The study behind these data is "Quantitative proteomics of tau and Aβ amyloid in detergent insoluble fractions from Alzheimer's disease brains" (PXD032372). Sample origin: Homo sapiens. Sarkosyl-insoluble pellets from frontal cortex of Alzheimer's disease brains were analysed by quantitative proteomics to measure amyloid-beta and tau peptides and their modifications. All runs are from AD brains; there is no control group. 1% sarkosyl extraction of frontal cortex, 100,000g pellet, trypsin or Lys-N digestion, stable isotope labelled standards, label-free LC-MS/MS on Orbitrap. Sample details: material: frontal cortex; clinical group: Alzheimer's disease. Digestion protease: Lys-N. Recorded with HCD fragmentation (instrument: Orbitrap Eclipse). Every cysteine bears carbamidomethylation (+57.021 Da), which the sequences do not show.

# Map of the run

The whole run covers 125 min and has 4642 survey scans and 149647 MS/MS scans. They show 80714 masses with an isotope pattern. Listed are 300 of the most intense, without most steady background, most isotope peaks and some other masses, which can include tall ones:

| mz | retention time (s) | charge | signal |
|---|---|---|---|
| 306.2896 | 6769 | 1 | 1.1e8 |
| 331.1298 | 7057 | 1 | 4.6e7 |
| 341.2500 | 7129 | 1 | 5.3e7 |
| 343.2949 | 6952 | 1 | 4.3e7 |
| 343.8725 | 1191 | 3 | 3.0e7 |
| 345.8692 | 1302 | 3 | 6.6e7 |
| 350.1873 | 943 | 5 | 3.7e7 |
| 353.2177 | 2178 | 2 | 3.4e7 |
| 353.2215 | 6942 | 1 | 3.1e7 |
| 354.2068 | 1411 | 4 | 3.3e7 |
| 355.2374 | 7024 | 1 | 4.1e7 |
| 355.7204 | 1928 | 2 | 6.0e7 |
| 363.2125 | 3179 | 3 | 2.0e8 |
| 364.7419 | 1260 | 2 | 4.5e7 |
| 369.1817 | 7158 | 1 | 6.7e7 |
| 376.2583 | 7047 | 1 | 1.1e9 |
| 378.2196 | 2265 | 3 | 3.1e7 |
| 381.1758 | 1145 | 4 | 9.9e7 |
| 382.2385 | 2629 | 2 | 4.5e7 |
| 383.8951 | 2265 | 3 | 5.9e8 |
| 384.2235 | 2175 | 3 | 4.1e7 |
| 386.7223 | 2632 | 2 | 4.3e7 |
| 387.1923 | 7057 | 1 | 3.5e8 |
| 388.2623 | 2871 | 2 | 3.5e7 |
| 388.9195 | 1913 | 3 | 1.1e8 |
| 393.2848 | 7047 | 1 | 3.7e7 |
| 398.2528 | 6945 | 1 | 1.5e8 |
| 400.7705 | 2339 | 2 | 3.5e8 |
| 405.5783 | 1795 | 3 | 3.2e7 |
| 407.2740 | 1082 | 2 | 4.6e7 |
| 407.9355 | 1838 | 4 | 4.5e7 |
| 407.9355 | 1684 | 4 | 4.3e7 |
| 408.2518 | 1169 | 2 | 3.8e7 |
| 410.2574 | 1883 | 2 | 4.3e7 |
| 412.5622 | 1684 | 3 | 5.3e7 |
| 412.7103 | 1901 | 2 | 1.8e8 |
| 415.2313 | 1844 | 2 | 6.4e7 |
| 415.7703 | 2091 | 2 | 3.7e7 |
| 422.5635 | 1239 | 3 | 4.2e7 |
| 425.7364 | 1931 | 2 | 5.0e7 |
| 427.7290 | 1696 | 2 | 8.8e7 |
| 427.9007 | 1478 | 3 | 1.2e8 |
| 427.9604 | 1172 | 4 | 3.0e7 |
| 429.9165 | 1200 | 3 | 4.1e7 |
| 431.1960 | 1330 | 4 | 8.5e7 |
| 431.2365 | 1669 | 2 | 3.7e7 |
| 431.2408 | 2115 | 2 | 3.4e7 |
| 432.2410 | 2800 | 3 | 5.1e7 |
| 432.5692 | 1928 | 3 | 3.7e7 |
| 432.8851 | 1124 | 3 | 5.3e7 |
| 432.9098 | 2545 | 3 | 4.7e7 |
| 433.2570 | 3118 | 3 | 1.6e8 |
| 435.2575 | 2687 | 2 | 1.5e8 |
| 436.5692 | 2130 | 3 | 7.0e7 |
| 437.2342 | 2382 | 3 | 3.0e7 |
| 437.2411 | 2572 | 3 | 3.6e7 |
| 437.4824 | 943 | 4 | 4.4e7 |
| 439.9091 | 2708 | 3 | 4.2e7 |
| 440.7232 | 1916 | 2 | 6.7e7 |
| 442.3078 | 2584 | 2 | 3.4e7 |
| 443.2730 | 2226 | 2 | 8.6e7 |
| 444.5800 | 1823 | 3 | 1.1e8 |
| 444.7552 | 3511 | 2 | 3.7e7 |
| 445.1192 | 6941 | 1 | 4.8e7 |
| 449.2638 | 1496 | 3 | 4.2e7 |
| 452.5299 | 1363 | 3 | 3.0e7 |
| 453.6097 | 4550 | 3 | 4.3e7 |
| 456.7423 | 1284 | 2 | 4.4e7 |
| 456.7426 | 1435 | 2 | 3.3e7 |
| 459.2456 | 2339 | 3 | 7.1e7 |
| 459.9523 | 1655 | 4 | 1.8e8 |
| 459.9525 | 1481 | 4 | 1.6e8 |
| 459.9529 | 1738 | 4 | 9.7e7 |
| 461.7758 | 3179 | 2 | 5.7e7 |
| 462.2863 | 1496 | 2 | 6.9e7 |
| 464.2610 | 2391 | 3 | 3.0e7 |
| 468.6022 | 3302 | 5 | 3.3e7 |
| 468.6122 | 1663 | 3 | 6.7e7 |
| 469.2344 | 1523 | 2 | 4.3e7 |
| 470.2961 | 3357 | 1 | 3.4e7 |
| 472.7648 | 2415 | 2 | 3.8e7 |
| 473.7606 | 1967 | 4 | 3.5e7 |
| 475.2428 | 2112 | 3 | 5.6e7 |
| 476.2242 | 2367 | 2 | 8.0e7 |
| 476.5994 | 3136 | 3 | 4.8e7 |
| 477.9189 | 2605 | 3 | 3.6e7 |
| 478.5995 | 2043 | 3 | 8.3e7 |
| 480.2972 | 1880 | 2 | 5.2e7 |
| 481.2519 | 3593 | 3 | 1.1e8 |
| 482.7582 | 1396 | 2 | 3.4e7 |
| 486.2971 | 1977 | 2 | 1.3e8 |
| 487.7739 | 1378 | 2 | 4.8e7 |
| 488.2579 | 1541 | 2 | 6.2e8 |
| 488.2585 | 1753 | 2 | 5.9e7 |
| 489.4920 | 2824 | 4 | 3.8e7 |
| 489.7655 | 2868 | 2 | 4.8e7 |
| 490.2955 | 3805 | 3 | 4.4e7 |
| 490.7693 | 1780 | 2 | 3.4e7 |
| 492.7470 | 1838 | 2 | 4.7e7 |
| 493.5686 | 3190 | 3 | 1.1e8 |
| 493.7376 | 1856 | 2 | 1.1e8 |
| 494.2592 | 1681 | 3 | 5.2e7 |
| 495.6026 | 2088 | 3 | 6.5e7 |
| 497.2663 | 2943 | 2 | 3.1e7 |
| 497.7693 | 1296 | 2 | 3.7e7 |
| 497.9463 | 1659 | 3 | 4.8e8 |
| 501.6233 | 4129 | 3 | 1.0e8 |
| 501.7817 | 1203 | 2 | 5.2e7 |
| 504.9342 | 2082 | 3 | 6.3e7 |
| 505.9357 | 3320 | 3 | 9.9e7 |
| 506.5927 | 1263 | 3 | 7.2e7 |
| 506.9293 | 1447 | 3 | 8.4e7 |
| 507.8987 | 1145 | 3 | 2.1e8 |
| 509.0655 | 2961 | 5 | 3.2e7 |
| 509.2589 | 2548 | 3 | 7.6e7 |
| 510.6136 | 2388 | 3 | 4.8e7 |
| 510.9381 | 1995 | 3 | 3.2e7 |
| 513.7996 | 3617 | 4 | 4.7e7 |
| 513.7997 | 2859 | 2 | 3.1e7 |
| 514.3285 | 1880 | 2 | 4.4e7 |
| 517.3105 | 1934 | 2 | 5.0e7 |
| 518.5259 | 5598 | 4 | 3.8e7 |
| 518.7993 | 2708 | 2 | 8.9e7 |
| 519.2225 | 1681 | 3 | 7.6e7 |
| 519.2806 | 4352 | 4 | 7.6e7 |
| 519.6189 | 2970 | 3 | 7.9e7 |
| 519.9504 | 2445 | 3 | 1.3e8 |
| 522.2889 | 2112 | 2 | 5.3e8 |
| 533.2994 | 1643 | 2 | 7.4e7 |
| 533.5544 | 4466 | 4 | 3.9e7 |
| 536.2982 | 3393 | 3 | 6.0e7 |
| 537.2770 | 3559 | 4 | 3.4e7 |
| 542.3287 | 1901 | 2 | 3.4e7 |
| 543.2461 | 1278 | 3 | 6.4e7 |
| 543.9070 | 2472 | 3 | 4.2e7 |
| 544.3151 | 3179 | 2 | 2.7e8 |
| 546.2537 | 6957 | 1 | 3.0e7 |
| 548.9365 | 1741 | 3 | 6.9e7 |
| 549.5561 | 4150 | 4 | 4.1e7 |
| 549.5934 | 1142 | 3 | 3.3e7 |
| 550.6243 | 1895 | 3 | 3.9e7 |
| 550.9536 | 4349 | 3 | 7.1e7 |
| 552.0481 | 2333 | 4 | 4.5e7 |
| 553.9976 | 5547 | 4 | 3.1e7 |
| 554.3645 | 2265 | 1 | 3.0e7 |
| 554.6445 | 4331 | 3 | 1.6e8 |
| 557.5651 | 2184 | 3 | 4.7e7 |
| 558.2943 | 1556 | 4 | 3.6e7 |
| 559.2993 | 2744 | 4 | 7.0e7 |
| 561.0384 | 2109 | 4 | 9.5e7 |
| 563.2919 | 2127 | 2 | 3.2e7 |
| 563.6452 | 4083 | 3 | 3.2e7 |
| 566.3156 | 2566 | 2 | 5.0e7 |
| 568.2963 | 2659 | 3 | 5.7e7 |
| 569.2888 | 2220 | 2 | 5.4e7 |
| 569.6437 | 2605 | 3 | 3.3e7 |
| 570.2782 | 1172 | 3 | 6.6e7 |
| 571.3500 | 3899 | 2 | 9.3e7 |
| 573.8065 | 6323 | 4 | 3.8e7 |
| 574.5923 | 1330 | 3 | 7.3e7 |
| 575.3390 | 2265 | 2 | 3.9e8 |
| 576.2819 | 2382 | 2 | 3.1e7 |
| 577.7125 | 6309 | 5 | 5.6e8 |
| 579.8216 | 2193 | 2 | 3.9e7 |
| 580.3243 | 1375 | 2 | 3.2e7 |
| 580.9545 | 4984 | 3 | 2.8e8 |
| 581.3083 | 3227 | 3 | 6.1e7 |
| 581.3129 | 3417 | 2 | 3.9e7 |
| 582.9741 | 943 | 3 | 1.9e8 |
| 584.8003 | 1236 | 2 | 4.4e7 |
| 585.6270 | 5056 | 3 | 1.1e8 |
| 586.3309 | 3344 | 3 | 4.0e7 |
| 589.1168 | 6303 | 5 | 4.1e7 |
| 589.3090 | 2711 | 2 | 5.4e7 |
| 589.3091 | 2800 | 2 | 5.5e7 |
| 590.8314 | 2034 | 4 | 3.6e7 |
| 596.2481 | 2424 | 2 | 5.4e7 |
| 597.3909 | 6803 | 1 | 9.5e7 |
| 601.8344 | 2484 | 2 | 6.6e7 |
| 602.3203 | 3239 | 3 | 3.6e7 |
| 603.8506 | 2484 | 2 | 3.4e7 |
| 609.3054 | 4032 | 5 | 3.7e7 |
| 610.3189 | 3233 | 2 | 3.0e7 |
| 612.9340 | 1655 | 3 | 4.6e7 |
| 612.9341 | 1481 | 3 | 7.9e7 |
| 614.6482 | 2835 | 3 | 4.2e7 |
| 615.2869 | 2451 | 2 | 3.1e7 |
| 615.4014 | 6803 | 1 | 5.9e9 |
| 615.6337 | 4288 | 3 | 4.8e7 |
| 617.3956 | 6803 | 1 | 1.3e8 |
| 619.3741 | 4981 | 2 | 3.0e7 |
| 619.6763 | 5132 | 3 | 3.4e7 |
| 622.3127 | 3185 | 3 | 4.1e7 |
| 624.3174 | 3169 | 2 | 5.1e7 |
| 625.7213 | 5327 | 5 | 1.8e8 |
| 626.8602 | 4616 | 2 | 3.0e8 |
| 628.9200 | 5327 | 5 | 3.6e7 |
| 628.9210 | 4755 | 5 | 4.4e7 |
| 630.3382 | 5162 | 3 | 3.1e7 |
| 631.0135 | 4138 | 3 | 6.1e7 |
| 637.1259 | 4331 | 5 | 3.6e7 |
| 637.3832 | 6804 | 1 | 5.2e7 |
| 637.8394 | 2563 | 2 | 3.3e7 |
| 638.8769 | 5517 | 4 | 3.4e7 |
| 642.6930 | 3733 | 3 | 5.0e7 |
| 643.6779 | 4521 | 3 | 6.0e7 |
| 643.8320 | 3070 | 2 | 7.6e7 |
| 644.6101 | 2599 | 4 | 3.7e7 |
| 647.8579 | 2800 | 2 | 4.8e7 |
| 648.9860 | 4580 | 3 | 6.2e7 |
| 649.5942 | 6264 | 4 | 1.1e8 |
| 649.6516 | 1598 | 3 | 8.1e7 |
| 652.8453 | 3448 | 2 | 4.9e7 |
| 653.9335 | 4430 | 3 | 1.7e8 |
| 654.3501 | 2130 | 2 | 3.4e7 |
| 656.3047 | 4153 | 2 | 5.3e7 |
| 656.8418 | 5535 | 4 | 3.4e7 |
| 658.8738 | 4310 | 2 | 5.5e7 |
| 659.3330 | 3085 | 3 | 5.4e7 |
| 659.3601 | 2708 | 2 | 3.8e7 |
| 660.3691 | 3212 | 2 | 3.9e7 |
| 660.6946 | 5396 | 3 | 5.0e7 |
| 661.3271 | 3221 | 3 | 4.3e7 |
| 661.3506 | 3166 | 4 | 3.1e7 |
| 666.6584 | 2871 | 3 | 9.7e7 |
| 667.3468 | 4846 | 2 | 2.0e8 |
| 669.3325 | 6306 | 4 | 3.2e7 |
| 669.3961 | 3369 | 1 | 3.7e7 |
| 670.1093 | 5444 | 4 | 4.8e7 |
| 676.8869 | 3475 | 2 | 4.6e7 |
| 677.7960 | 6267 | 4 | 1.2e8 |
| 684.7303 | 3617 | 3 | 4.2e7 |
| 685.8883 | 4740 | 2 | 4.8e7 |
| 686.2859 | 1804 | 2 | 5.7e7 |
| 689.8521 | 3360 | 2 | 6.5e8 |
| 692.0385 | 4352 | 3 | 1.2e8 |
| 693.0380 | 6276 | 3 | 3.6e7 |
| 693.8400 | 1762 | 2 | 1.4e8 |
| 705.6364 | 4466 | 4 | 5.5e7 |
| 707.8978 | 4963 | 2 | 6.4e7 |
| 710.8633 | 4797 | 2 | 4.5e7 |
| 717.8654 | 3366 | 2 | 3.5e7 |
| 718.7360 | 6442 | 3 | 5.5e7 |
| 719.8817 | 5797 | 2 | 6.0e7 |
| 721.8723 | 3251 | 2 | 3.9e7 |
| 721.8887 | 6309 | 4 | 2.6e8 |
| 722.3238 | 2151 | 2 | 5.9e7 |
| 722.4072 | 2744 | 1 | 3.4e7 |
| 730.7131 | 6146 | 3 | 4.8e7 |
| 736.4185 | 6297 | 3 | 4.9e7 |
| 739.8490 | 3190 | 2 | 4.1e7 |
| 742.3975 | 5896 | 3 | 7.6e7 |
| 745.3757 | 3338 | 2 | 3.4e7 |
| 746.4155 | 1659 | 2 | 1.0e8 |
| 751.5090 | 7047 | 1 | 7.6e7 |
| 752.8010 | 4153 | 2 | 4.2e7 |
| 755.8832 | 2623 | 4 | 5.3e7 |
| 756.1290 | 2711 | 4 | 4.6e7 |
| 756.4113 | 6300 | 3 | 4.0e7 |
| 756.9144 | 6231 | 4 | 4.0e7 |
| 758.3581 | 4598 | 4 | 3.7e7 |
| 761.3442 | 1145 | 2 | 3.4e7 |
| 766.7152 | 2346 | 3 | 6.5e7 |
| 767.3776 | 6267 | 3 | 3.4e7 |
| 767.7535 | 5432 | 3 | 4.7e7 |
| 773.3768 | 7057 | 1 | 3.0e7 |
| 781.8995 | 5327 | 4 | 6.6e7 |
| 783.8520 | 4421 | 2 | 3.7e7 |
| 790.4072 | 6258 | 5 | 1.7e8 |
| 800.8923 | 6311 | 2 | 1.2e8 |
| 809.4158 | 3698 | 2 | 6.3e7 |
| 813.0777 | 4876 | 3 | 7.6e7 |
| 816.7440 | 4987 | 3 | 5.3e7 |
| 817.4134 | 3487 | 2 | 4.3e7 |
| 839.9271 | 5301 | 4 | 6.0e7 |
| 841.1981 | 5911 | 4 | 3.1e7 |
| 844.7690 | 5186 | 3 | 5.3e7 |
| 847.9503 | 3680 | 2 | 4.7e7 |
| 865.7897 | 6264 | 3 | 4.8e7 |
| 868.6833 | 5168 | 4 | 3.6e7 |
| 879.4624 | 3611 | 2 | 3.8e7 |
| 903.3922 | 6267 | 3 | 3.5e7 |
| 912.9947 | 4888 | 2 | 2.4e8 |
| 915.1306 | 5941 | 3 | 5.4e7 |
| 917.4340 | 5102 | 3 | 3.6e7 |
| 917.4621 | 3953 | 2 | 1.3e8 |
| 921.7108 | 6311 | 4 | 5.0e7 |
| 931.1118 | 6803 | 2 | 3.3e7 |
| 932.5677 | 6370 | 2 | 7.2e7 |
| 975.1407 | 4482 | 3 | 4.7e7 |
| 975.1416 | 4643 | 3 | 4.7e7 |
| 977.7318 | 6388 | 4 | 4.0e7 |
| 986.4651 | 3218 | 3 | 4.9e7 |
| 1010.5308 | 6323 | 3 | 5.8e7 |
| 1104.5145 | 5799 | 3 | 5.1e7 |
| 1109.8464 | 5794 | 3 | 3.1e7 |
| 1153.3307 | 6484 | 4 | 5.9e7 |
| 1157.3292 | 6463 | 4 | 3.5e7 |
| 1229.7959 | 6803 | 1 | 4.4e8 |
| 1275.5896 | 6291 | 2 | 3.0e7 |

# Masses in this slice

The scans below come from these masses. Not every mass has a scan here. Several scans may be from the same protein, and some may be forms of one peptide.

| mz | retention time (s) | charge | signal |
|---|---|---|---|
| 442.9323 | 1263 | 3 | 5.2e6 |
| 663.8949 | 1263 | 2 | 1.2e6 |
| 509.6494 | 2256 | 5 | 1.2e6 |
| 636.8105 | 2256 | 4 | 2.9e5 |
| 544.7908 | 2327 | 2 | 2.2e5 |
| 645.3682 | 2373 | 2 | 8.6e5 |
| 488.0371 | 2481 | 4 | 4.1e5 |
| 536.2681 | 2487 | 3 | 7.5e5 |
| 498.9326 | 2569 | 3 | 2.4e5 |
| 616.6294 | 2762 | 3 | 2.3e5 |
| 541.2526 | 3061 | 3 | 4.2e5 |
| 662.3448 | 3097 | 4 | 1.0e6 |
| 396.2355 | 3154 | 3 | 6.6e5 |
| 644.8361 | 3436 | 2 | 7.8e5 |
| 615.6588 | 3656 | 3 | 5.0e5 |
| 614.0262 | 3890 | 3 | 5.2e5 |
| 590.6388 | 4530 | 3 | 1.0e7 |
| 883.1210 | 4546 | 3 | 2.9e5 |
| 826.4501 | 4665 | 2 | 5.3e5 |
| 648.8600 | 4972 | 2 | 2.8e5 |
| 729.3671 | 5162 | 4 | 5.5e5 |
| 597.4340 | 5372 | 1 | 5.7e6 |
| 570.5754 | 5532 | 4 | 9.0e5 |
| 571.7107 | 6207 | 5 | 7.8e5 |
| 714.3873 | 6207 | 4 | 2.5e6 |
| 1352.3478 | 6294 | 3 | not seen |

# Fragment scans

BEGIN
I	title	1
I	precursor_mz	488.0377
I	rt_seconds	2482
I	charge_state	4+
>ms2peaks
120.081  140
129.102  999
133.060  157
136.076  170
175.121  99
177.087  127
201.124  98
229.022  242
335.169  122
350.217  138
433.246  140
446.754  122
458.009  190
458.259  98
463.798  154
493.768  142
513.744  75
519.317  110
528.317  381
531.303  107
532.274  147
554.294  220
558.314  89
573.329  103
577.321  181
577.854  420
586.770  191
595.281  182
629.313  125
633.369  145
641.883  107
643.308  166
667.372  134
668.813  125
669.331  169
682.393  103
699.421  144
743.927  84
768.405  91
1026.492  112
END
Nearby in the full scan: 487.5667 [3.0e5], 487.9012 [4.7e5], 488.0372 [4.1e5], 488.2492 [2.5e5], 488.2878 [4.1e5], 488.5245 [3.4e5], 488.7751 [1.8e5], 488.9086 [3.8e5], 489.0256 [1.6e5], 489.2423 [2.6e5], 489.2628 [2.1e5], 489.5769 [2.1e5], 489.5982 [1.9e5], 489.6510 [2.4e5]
Proposed peptide: KVNPDLQVEVKPSIRAR [fairly confident, 90%]
From: Zinc finger RNA-binding protein (ZFR, Q96KR1)
Fragment ions:
* 577.854 = y10^2
* 528.317 = y9^2
* 554.294 = b5
* 463.798 = y8^2
* 633.369 = y11-17^2
* 699.421 = y6
* 350.217 = y6^2
* 667.372 = b6
* 519.317 = y9-18^2
* 641.883 = y11^2
* 682.393 = y6-17
* 175.121 = y1

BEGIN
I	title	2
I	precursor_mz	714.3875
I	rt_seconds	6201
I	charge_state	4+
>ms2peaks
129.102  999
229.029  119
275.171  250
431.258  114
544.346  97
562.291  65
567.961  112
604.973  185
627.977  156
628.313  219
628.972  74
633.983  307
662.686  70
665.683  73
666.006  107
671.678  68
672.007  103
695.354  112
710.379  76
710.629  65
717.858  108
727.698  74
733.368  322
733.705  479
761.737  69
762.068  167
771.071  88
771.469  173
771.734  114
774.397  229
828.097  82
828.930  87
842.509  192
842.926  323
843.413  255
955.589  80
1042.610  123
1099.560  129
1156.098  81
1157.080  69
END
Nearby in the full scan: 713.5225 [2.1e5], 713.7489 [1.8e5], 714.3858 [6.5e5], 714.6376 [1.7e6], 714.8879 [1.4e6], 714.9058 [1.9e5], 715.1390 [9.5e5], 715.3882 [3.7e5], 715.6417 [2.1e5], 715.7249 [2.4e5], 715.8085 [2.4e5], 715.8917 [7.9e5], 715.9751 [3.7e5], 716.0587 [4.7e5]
Proposed peptide: KGSDFDCELRLLIHQSLAGGIIGVKGA [fairly confident, 90%]
From: Heterogeneous nuclear ribonucleoprotein K (HNRNPK, P61978)
Fragment ions:
* 733.705 = b20^3 M+1
* 842.926 = b14^2
* 733.368 = b20^3
* 633.983 = b16^3
* 275.171 = y3
* 774.397 = b13^2
* 842.509 = y10
* 604.973 = b15^3
* 771.469 = y9
* 1099.560 = b20^2
* 1042.610 = y12
* 431.258 = y5
* 695.354 = b18^3
* 717.858 = b12^2
* 672.007 = b17^3 M+1
* 544.346 = y6
* 771.071 = b21^3
* 1156.098 = b21^2
* 955.589 = y11
* 671.678 = b17^3
* 562.291 = b14^3

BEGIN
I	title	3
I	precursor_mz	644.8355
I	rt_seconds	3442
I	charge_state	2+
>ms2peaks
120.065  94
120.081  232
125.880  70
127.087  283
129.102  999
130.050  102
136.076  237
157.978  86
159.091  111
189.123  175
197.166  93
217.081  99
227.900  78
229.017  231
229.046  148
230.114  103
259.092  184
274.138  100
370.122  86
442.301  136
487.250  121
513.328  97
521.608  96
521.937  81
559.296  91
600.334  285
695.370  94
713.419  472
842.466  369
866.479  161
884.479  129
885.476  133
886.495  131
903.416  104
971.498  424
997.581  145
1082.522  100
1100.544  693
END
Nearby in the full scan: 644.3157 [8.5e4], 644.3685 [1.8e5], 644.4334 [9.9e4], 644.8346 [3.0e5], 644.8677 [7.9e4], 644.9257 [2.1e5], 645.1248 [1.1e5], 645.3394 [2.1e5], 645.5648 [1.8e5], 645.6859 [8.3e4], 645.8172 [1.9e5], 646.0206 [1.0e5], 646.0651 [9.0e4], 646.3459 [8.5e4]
Proposed peptide: KASAELIEEEVA [confident, 99%]
From: Histidine--tRNA ligase, cytoplasmic (HARS1, P12081)
Fragment ions:
* 1100.544 = b10
* 713.419 = b7
* 971.498 = b9
* 842.466 = b8
* 600.334 = b6
* 189.123 = y2
* 487.250 = b5
* 230.114 = ASA internal

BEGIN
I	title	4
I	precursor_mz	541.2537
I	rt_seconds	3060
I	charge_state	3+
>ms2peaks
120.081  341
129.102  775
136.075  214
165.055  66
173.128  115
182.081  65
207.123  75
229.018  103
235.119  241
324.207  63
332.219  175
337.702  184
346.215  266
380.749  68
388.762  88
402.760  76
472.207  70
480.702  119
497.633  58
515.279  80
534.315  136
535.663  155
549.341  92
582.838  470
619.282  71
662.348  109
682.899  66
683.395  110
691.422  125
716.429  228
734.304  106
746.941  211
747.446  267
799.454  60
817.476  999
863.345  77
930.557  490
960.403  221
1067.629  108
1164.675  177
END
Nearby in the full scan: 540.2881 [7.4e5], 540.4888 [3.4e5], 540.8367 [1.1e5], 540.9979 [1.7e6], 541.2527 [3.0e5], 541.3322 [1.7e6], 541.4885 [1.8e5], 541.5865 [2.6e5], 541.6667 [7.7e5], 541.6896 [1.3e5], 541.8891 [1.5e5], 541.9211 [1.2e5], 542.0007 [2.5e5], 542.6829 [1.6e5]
Proposed peptide: KSLDAFPEDFCRH [confident, 99%]
From: N-terminal kinase-like protein (SCYL1, Q96KG9)
Fragment ions:
* 120.081 = Imm-F
* 960.403 = y7
* 480.702 = y7^2
* 662.348 = b6
* 734.304 = y5
* 515.279 = b5
* 863.345 = y6
* 619.282 = y4
* 472.207 = y3
Probably mixed in: KKSIPHITSDRLLI (3+, m/z 541.00): b6 691.422, y6 716.429, y7 817.476, y8 930.557, y10 1164.675

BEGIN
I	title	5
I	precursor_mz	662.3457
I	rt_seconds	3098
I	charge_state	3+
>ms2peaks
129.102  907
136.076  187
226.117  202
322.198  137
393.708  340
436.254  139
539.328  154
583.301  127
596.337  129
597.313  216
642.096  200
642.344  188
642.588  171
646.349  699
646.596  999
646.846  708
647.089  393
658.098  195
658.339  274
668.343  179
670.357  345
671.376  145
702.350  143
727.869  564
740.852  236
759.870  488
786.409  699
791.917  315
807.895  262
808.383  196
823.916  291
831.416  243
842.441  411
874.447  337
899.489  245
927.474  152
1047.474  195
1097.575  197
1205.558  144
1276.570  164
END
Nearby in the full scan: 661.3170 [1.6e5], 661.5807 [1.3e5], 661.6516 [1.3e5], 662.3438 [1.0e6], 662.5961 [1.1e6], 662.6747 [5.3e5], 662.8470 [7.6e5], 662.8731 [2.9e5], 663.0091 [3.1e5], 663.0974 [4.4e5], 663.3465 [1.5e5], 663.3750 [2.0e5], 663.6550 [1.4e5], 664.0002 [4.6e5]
Proposed peptide: KLEPQIASASEYAHRGLD [fairly confident, 90%]
From: Perilipin-3 (PLIN3, O60664)
Fragment ions:
* 807.895 = y15^2
* 831.416 = y7
* 597.313 = y5
* 1047.474 = y9
* 136.076 = Imm-Y
* 668.343 = y6
* 1276.570 = y12
* 1205.558 = y11
* 596.337 = b5

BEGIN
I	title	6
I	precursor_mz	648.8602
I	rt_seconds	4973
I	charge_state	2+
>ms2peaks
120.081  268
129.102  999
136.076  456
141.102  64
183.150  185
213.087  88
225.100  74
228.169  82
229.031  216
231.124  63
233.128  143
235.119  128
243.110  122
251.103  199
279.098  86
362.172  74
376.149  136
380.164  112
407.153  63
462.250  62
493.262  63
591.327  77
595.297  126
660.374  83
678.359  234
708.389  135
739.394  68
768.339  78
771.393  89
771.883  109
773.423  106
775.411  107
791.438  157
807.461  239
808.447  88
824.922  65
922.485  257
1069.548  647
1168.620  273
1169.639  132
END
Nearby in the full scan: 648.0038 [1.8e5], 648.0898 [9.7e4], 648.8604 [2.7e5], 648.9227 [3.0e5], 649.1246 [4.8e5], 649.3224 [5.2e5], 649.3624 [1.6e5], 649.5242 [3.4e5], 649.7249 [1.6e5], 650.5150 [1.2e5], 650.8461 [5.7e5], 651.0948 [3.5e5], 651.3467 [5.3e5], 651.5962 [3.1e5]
Proposed peptide: KVFDVIIRCF [confident, 99%]
From: Histidine--tRNA ligase, cytoplasmic (HARS1, P12081)
Fragment ions:
* 1069.548 = y8
* 1168.620 = y9
* 120.081 = Imm-F
* 922.485 = y7
* 807.461 = y6
* 708.389 = y5
* 595.297 = y4
* 228.169 = b2
* 362.172 = VFD internal

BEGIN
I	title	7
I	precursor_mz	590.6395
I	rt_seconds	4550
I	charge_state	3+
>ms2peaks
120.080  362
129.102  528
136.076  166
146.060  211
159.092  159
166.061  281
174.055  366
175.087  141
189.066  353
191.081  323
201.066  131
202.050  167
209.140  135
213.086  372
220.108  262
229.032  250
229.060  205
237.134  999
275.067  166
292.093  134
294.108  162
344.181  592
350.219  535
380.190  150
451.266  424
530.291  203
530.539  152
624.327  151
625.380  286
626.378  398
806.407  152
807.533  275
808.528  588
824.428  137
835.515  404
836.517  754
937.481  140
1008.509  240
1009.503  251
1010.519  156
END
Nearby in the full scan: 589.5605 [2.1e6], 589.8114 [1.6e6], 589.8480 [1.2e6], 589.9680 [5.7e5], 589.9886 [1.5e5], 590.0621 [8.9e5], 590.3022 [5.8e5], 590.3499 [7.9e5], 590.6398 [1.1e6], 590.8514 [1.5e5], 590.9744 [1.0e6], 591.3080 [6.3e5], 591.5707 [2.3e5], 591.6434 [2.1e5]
Proposed peptide: no peptide assigned

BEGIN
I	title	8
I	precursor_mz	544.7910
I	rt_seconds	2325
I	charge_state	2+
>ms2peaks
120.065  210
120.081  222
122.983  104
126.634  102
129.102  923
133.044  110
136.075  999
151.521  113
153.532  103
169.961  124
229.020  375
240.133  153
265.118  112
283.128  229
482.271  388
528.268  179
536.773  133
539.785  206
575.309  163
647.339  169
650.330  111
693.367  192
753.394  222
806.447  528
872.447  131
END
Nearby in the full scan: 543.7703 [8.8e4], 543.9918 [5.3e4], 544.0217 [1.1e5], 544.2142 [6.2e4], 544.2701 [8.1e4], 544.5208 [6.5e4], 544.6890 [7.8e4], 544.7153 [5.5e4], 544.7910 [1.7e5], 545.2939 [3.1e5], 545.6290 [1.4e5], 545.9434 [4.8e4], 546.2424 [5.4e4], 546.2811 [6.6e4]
Proposed peptide: KNQAPPGLYT [fairly confident, 90%]
From: Argininosuccinate synthase (ASS1, P00966)
Fragment ions:
* 136.075 = Imm-Y
* 806.447 = b8
* 283.128 = y2
* 120.065 = y1
* 693.367 = b7
* 647.339 = y6
* 265.118 = y2-18

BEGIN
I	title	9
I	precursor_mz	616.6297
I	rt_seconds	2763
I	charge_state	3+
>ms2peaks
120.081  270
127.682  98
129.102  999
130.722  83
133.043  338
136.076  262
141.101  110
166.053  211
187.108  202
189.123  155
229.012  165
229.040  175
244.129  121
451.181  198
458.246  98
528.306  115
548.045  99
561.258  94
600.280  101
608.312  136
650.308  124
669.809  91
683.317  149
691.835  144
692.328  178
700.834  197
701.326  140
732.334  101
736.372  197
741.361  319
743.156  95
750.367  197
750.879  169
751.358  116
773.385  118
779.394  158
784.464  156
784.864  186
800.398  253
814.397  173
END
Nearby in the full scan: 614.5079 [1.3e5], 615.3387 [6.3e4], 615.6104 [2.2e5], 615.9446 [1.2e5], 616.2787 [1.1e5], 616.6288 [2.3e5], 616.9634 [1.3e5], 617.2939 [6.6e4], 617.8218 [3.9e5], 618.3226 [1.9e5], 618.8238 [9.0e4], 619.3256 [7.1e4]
Proposed peptide: KDEQGPIRCNTTVCLG [fairly confident, 90%]
From: N-terminal kinase-like protein (SCYL1, Q96KG9)
Fragment ions:
* 133.043 = Imm-C(cam)
* 741.361 = b13-18^2
* 750.367 = b13^2
* 700.834 = b12^2
* 692.328 = b12-17^2
* 189.123 = y2
* 691.835 = b12-18^2
* 650.308 = y6
* 244.129 = b2
* 751.358 = b7-17

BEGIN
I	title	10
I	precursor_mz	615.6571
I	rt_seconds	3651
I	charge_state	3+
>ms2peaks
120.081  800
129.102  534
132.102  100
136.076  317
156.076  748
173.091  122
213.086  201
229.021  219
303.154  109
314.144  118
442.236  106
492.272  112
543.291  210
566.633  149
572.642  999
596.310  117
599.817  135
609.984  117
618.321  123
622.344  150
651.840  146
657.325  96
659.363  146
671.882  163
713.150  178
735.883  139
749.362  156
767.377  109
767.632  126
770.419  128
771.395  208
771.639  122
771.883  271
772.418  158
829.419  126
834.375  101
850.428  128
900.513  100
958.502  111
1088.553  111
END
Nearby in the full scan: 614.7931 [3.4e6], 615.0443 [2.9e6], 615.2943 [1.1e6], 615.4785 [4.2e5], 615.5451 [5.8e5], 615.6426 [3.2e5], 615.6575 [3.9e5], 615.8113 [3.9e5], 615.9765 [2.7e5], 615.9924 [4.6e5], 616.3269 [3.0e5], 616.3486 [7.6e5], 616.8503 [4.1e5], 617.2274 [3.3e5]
Proposed peptide: [+42.0106]-SGCRVFIGRLNPAARE [confident, 99%]
From: Serine/arginine-rich splicing factor 5 (SRSF5, Q13243)
Fragment ions:
* 572.642 = y15^3
* 120.081 = Imm-F
* 543.291 = y5
* 771.395 = b14^2
* 671.882 = y12^2
* 622.344 = y11^2
* 651.840 = b11^2
* 735.883 = b13^2
* 770.419 = y7
* 609.984 = parent-17^3
* 492.272 = y9^2
* 657.325 = y6

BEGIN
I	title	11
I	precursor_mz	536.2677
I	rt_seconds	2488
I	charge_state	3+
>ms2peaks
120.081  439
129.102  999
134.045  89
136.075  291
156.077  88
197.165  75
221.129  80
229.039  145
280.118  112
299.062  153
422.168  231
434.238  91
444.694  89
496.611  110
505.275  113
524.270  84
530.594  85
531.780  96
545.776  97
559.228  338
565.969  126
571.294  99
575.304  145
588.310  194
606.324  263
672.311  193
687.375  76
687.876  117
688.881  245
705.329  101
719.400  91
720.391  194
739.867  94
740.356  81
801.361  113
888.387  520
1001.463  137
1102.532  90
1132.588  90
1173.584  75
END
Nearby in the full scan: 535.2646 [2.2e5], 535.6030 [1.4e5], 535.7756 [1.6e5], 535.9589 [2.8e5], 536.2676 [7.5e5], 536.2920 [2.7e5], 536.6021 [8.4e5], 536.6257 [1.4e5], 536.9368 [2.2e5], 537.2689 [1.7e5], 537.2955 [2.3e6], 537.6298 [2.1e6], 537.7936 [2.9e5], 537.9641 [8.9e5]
Proposed peptide: KGTFATLSELHCDK [fairly confident, 90%]
From: Hemoglobin subunit beta (HBB, P68871) (or a close relative)
Fragment ions:
* 129.102 = y1-18
* 888.387 = y7
* 120.081 = Imm-F
* 559.228 = y4
* 606.324 = b6
* 422.168 = y3
* 588.310 = b6-18
* 672.311 = y5
* 1001.463 = y8
* 505.275 = b5
* 801.361 = y6
* 280.118 = y4^2
* 719.400 = b7
* 434.238 = b4
* 1102.532 = y9
* 444.694 = y7^2
* 530.594 = parent-17^3

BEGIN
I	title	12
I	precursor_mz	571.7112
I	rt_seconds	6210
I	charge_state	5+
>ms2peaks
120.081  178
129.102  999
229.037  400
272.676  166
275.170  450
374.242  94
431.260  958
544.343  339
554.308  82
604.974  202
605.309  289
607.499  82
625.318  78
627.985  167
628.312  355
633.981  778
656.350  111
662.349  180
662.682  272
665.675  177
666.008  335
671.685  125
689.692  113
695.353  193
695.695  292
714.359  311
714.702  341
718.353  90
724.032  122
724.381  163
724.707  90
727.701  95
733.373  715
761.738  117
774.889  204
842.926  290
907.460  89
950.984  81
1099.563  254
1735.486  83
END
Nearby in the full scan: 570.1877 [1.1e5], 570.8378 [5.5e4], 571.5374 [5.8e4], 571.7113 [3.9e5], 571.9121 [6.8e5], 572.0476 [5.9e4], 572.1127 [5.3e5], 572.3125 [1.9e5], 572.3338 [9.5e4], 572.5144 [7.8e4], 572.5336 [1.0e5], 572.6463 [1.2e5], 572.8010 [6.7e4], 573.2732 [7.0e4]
Same neutral mass as scan 2, in a different charge state and at about the same time. The peaks in common include scan 2's b16^3, b17^3, b18^3, b20^2, b20^3, y3, y5 and y6.
Proposed peptide: KGSDFDCELRLLIHQSLAGGIIGVKGA [fairly confident, 90%]
From: Heterogeneous nuclear ribonucleoprotein K (HNRNPK, P61978)
Fragment ions:
* 431.260 = y5
* 633.981 = b16^3
* 733.373 = b20^3
* 275.170 = y3
* 544.343 = y6
* 714.359 = b19^3
* 842.926 = b14^2
* 605.309 = b15^3 M+1
* 1099.563 = b20^2
* 604.974 = b15^3
* 695.353 = b18^3
* 120.081 = Imm-F
* 272.676 = y6^2
* 671.685 = b17^3
* 374.242 = y4

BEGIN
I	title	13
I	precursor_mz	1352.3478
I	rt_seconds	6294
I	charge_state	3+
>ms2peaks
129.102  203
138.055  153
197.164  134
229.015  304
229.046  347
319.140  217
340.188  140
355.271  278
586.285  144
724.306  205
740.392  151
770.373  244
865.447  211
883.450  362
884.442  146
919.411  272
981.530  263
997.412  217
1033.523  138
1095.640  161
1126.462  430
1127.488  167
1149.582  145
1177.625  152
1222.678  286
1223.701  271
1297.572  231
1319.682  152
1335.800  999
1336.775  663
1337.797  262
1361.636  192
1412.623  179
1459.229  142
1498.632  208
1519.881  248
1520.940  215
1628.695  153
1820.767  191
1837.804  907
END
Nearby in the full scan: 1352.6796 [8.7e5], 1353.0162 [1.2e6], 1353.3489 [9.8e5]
Proposed peptide: KIIPTLEEGLQLPSPTATSQLPLESDAVECLNYQHY [fairly confident, 90%]
From: Heterogeneous nuclear ribonucleoprotein K (HNRNPK, P61978)
Fragment ions:
* 1335.800 = b12
* 1837.804 = y15
* 1126.462 = y8
* 355.271 = b3
* 919.411 = y15^2
* 1519.881 = b14
* 997.412 = y7
* 319.140 = y2
* 1498.632 = y12
* 724.306 = y5
* 1820.767 = y15-17
* 586.285 = PTATSQ internal
* 340.188 = PLE internal

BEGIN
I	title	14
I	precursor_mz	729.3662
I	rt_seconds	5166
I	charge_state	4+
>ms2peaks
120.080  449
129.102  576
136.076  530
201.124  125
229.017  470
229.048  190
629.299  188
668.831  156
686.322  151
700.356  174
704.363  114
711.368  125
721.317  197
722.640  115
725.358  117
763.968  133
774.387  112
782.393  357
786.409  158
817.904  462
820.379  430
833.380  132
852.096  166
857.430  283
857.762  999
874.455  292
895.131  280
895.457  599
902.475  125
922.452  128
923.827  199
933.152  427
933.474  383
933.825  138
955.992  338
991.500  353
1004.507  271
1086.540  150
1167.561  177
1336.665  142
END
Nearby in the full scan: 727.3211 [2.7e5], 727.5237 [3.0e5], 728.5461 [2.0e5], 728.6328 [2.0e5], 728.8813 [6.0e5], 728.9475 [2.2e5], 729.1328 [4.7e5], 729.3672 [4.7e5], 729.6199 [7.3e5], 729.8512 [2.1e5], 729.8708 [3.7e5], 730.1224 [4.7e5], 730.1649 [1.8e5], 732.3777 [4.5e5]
Proposed peptide: KEQGYDVIAYLANIGQKEDFEEARK [fairly confident, 90%]
From: Argininosuccinate synthase (ASS1, P00966)
Fragment ions:
* 129.102 = y1-18
* 136.076 = Imm-Y
* 817.904 = y14^2
* 120.080 = Imm-F
* 820.379 = b7
* 933.474 = b8
* 782.393 = y13^2
* 991.500 = y17^2
* 955.992 = y16^2
* 874.455 = y15^2
* 1004.507 = b9
* 721.317 = b6
* 1167.561 = b10
* 668.831 = y11^2
* 1336.665 = y11
* 725.358 = y12^2

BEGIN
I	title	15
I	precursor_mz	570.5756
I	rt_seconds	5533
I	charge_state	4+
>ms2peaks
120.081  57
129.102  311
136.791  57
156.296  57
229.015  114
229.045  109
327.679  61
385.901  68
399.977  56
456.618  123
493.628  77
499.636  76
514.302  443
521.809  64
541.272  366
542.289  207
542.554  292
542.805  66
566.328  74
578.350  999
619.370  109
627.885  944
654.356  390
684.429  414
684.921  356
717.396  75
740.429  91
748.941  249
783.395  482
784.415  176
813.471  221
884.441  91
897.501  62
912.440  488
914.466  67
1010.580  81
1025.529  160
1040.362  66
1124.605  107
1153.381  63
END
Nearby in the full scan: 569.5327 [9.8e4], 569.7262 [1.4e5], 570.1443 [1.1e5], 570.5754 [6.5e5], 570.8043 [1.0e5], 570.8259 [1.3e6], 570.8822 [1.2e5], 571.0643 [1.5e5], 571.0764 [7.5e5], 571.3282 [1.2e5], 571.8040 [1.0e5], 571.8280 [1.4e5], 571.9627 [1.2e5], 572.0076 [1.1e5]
Proposed peptide: [+42.0106]-AERAALEELVKLQGERVRGL [fairly confident, 90%]
From: Histidine--tRNA ligase, cytoplasmic (HARS1, P12081)
Fragment ions:
* 578.350 = y10^2
* 627.885 = y11^2
* 912.440 = b8
* 783.395 = b7
* 514.302 = y9^2
* 684.429 = y12^2
* 654.356 = b6
* 541.272 = b5
* 748.941 = y13^2
* 813.471 = y14^2
* 1025.529 = b9
* 456.618 = y12^3
* 619.370 = y11-17^2
* 1124.605 = b10
* 740.429 = y13-17^2
* 884.441 = a8
* 1010.580 = y9-17
* 499.636 = y13^3
* 566.328 = parent-17^4
* 385.901 = y10^3
* 897.501 = y8-17
* 327.679 = b6^2

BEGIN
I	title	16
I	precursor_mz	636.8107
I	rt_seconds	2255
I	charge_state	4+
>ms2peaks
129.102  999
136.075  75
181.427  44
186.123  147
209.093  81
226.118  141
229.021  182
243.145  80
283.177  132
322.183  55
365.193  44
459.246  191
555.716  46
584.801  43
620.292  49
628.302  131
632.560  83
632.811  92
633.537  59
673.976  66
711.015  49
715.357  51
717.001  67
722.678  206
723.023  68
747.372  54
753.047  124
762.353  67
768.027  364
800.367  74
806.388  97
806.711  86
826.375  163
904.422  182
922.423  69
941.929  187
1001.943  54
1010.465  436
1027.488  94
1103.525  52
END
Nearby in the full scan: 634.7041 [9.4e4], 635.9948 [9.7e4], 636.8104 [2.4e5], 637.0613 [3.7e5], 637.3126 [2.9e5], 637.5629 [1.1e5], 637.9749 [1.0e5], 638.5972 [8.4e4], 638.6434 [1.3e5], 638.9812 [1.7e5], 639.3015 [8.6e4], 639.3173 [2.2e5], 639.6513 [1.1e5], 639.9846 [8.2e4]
Proposed peptide: KNPGKPDGVNYIRTDEEGDFRH [tentative, 60%]
From: Junctional adhesion molecule C (JAM3, Q9BX67), if the peptide is right
Fragment ions:
* 1010.465 = y17^2
* 768.027 = y20^3
* 459.246 = y3
* 904.422 = y15^2
* 826.375 = y13^2
* 226.118 = b2-17
* 283.177 = PGK internal
* 632.811 = parent-17^4 M+1
* 632.560 = parent-17^4
* 243.145 = b2
* 136.075 = Imm-Y
* 673.976 = y17^3
* 1001.943 = y17-17^2

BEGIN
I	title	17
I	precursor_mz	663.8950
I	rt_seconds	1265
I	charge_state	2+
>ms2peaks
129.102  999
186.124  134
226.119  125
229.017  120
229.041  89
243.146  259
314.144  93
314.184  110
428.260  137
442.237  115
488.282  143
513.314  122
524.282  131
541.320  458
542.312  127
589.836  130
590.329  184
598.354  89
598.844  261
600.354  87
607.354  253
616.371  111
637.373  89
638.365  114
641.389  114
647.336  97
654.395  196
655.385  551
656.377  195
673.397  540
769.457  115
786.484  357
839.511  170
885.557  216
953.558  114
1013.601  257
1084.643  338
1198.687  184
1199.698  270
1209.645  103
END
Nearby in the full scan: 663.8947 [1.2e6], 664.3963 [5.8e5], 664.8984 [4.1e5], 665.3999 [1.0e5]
Proposed peptide: KNAGAVIGKGGKNI [confident, 99%]
From: Heterogeneous nuclear ribonucleoprotein K (HNRNPK, P61978)
Fragment ions:
* 655.385 = parent-17^2
* 673.397 = y7
* 541.320 = b6
* 786.484 = y8
* 1084.643 = y12
* 1199.698 = y13 M+1
* 243.146 = b2
* 1013.601 = y11
* 885.557 = y9
* 654.395 = b7
* 656.377 = y7-17
* 1198.687 = y13
* 839.511 = b9
* 488.282 = y5
* 186.124 = GK internal
* 524.282 = b6-17
* 589.836 = b13-17^2
* 226.119 = b2-17
* 513.314 = a6
* 442.237 = b5
* 769.457 = y8-17
* 953.558 = b11
* 616.371 = y6
* 314.184 = b3
* 314.144 = NAGA internal
* 637.373 = b7-17
* 598.354 = b13^2

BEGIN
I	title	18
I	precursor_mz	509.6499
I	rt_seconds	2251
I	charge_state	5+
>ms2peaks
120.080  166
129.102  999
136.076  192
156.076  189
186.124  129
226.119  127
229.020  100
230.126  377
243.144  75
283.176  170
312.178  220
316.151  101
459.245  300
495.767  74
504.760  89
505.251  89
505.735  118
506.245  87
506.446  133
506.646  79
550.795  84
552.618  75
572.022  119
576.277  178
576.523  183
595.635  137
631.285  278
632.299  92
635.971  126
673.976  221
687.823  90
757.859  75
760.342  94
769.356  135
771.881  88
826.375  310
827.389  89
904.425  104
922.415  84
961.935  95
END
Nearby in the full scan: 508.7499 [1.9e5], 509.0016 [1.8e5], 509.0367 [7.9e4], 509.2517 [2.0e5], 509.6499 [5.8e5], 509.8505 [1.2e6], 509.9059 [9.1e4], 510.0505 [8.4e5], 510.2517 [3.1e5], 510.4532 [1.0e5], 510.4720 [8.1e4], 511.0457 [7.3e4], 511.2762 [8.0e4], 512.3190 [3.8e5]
Proposed peptide: KNPGKPDGVNYIRTDEEGDFRH [confident, 99%]
From: Junctional adhesion molecule C (JAM3, Q9BX67)
Fragment ions:
* 230.126 = y3^2
* 826.375 = y13^2
* 459.245 = y3
* 673.976 = y17^3
* 312.178 = y2
* 136.076 = Imm-Y
* 156.076 = y1
* 283.176 = PGK internal
* 120.080 = Imm-F
* 595.635 = b16^3
* 769.356 = y12^2
* 506.446 = parent-17^5 M+1
* 186.124 = GK internal
* 226.119 = b2-17
* 904.425 = y15^2
* 316.151 = y5^2
* 961.935 = y16^2
* 760.342 = y6
* 687.823 = y11^2
* 506.245 = parent-17^5
* 506.646 = parent-17^5 M+2
* 243.144 = b2
* 552.618 = b15^3

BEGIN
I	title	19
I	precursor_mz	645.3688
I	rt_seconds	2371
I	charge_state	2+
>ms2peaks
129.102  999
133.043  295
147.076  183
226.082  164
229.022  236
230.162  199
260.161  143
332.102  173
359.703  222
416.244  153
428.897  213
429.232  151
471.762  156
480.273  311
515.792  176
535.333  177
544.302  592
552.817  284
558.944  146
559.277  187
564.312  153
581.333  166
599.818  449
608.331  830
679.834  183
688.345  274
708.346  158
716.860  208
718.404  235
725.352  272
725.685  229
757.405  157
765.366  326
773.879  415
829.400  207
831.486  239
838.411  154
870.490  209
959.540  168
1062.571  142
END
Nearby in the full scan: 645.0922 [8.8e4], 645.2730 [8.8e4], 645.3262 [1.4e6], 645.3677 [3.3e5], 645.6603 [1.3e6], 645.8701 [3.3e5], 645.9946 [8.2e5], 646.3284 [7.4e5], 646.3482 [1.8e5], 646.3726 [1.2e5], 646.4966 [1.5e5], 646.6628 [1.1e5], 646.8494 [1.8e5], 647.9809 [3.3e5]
Proposed peptide: KVLADTKELVSS [tentative, 60%]
From: Perilipin-3 (PLIN3, O60664), if the peptide is right
Fragment ions:
* 581.333 = y11^2
* 1062.571 = y10

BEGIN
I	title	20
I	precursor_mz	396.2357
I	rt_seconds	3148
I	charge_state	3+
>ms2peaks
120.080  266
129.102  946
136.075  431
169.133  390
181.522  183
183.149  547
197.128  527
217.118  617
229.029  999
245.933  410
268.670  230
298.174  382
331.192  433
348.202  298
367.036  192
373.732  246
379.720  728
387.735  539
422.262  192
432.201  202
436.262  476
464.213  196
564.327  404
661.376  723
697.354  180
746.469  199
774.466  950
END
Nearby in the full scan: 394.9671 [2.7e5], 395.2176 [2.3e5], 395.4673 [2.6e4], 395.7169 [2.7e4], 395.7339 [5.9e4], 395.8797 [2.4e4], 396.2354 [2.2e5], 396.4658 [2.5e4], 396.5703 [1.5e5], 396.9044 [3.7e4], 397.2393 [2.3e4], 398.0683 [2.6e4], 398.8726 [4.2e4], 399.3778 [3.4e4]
Proposed peptide: KQHGIPIPVTP [confident, 99%]
From: Argininosuccinate synthase (ASS1, P00966)
Fragment ions:
* 774.466 = b7
* 661.376 = b6
* 217.118 = y2
* 387.735 = b7^2
* 197.128 = PV internal
* 436.262 = b8^2
* 331.192 = b6^2
* 564.327 = b5
* 169.133 = PV-28 internal
* 298.174 = y3-18
* 120.080 = b2-18^2
* 746.469 = a7

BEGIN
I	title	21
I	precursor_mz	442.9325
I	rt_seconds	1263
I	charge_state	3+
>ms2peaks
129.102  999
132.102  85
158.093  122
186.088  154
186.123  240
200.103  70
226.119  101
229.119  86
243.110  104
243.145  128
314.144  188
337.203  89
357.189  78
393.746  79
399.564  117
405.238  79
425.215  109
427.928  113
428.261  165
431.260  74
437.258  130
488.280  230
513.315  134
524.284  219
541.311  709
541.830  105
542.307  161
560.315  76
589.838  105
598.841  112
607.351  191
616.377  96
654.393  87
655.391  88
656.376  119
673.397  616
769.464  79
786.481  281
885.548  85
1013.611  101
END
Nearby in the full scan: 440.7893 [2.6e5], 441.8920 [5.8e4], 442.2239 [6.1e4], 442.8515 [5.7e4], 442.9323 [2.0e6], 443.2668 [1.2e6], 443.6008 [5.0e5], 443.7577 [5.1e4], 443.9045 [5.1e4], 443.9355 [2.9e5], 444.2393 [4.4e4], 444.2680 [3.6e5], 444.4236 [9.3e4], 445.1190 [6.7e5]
The same neutral mass as scan 17, at another charge and at about the same time. Shared peaks include that scan's b6, b7, y5, y6, y7, y8, y9 and y11.
Proposed peptide: KNAGAVIGKGGKNI [confident, 99%]
From: Heterogeneous nuclear ribonucleoprotein K (HNRNPK, P61978)
Fragment ions:
* 541.311 = b6
* 673.397 = y7
* 786.481 = y8
* 186.123 = GK internal
* 488.280 = y5
* 524.284 = b6-17
* 314.144 = NAGA internal
* 186.088 = NA internal
* 513.315 = a6
* 437.258 = parent-17^3
* 243.145 = b2
* 158.093 = NA-28 internal
* 656.376 = y7-17
* 425.215 = b5-17
* 589.838 = b13-17^2
* 243.110 = NAG internal
* 1013.611 = y11
* 226.119 = b2-17
* 616.377 = y6
* 337.203 = y7^2
* 654.393 = b7
* 229.119 = y2-17
* 132.102 = y1
* 885.548 = y9
* 393.746 = y8^2
* 769.464 = y8-17
* 357.189 = GGKN internal
* 431.260 = y4
* 200.103 = AGA internal

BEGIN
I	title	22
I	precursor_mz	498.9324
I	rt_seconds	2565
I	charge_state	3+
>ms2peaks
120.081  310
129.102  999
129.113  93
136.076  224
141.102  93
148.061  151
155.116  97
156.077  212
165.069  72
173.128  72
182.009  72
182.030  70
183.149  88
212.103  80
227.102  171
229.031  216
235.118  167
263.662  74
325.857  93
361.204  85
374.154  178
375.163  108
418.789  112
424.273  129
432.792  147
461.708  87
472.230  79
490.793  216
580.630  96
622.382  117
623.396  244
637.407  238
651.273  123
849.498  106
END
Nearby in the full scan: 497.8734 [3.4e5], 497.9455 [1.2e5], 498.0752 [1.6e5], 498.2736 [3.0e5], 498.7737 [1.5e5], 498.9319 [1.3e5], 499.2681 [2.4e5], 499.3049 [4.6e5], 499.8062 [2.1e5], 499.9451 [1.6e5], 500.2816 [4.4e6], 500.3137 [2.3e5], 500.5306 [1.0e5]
Proposed peptide: none found

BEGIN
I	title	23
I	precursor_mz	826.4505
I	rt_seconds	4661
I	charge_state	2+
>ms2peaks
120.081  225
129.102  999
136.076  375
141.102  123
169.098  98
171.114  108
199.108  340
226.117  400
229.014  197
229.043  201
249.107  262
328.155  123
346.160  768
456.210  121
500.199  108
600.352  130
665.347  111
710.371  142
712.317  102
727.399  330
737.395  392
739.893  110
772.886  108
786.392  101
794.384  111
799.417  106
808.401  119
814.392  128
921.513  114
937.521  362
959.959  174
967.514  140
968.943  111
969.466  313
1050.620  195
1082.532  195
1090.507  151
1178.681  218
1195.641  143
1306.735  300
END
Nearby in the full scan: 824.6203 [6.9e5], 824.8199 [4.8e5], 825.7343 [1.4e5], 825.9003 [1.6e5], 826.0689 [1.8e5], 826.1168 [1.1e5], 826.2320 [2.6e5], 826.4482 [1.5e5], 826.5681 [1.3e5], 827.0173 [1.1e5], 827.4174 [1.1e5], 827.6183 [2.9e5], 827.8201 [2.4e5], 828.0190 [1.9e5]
Proposed peptide: KLEENLPILQQPTE [fairly confident, 90%]
From: Perilipin-3 (PLIN3, O60664)
Fragment ions:
* 346.160 = y3
* 937.521 = b8
* 727.399 = b6
* 1306.735 = b11
* 249.107 = y2
* 1178.681 = b10
* 1050.620 = b9
* 710.371 = b6-17
* 328.155 = y3-18
* 456.210 = y4-18

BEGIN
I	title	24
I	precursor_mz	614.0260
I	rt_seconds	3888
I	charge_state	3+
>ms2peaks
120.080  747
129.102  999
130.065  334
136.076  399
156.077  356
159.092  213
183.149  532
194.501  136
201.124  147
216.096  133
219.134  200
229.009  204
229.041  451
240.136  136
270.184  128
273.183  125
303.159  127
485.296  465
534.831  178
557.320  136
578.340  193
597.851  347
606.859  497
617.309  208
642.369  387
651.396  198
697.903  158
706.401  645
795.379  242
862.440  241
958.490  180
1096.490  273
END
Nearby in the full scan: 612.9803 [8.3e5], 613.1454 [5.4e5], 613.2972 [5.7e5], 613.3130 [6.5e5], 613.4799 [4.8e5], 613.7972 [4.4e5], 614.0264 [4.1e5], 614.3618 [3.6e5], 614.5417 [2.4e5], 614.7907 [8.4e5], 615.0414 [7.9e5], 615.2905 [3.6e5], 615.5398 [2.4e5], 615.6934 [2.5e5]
Proposed peptide: KGVRTLTAAAVSGAQPILS [fairly confident, 90%]
From: Perilipin-3 (PLIN3, O60664)
Fragment ions:
* 706.401 = b15^2
* 606.859 = b13^2
* 485.296 = b10^2
* 642.369 = b14^2
* 597.851 = b13-18^2
* 219.134 = y2
* 578.340 = b12^2
* 534.831 = b11^2
* 697.903 = b15-17^2
* 201.124 = y2-18
* 557.320 = y5
* 216.096 = SGA internal

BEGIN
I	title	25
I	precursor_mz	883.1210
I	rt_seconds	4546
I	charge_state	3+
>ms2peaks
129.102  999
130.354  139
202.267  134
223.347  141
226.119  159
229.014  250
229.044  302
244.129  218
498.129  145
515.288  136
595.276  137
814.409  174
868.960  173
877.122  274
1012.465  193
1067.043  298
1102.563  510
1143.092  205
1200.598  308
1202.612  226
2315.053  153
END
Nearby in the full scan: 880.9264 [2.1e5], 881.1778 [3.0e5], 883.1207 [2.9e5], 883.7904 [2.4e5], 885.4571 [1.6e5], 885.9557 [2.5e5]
Proposed peptide: KDTVATQLSEAVDATRGAVQSGVDKT [tentative, 60%]
From: Perilipin-3 (PLIN3, O60664), if the peptide is right
Fragment ions:
* 1102.563 = y22^2
* 1200.598 = b24^2
* 1067.043 = y21^2
* 877.122 = parent-18^3
* 1202.612 = y24^2
* 244.129 = b2
* 1143.092 = b23^2
* 226.119 = b2-18
* 515.288 = b5

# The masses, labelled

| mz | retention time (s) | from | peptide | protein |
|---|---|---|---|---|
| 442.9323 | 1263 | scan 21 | KNAGAVIGKGGKNI | HNRNPK |
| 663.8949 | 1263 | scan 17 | KNAGAVIGKGGKNI | HNRNPK |
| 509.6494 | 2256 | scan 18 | KNPGKPDGVNYIRTDEEGDFRH | JAM3 |
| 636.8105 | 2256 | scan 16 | KNPGKPDGVNYIRTDEEGDFRH (uncertain) | JAM3, if the peptide is right |
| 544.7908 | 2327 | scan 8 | KNQAPPGLYT | ASS1 |
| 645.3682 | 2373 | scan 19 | KVLADTKELVSS (uncertain) | PLIN3, if the peptide is right |
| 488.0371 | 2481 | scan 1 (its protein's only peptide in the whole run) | KVNPDLQVEVKPSIRAR | ZFR (rests on one peptide) |
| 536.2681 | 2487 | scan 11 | KGTFATLSELHCDK | HBB (or a close relative) |
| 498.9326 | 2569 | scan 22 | unassigned | - |
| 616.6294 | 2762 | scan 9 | KDEQGPIRCNTTVCLG | SCYL1 |
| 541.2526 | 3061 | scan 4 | KSLDAFPEDFCRH | SCYL1 |
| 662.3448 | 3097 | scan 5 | KLEPQIASASEYAHRGLD | PLIN3 |
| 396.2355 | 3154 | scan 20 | KQHGIPIPVTP | ASS1 |
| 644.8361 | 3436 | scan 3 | KASAELIEEEVA | HARS1 |
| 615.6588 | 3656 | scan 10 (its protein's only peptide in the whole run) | [+42.0106]-SGCRVFIGRLNPAARE | SRSF5 (rests on one peptide) |
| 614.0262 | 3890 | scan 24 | KGVRTLTAAAVSGAQPILS | PLIN3 |
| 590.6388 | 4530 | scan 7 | unassigned | - |
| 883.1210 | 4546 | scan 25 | KDTVATQLSEAVDATRGAVQSGVDKT (uncertain) | PLIN3, if the peptide is right |
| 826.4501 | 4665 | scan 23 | KLEENLPILQQPTE | PLIN3 |
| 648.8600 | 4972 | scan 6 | KVFDVIIRCF | HARS1 |
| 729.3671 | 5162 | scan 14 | KEQGYDVIAYLANIGQKEDFEEARK | ASS1 |
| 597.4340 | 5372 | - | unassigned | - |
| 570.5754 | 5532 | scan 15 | [+42.0106]-AERAALEELVKLQGERVRGL | HARS1 |
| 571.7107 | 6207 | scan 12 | KGSDFDCELRLLIHQSLAGGIIGVKGA | HNRNPK |
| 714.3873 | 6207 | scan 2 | KGSDFDCELRLLIHQSLAGGIIGVKGA | HNRNPK |
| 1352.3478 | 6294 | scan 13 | KIIPTLEEGLQLPSPTATSQLPLESDAVECLNYQHY | HNRNPK |

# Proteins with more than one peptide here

- Scans 2, 12, 13, 17 and 21: 3 peptides of Heterogeneous nuclear ribonucleoprotein K (HNRNPK, P61978). These scans cover residues 52-65 and 103-165 of its 463 residues.
- Scans 3, 6 and 15: 3 peptides of Histidine--tRNA ligase, cytoplasmic (HARS1, P12081). These scans cover residues 2-21, 25-36 and 75-84 of its 509 residues.
- Scans 4 and 9: 2 peptides of N-terminal kinase-like protein (SCYL1, Q96KG9). These scans cover residues 299-311 and 438-453 of its 808 residues.
- Scans 5, 23 and 24: 3 peptides of Perilipin-3 (PLIN3, O60664). These scans cover residues 65-115 of its 434 residues. Scans 19 and 25 may belong here too.
- Scans 8, 14 and 20: 3 peptides of Argininosuccinate synthase (ASS1, P00966). These scans cover residues 25-49, 165-175 and 199-208 of its 412 residues.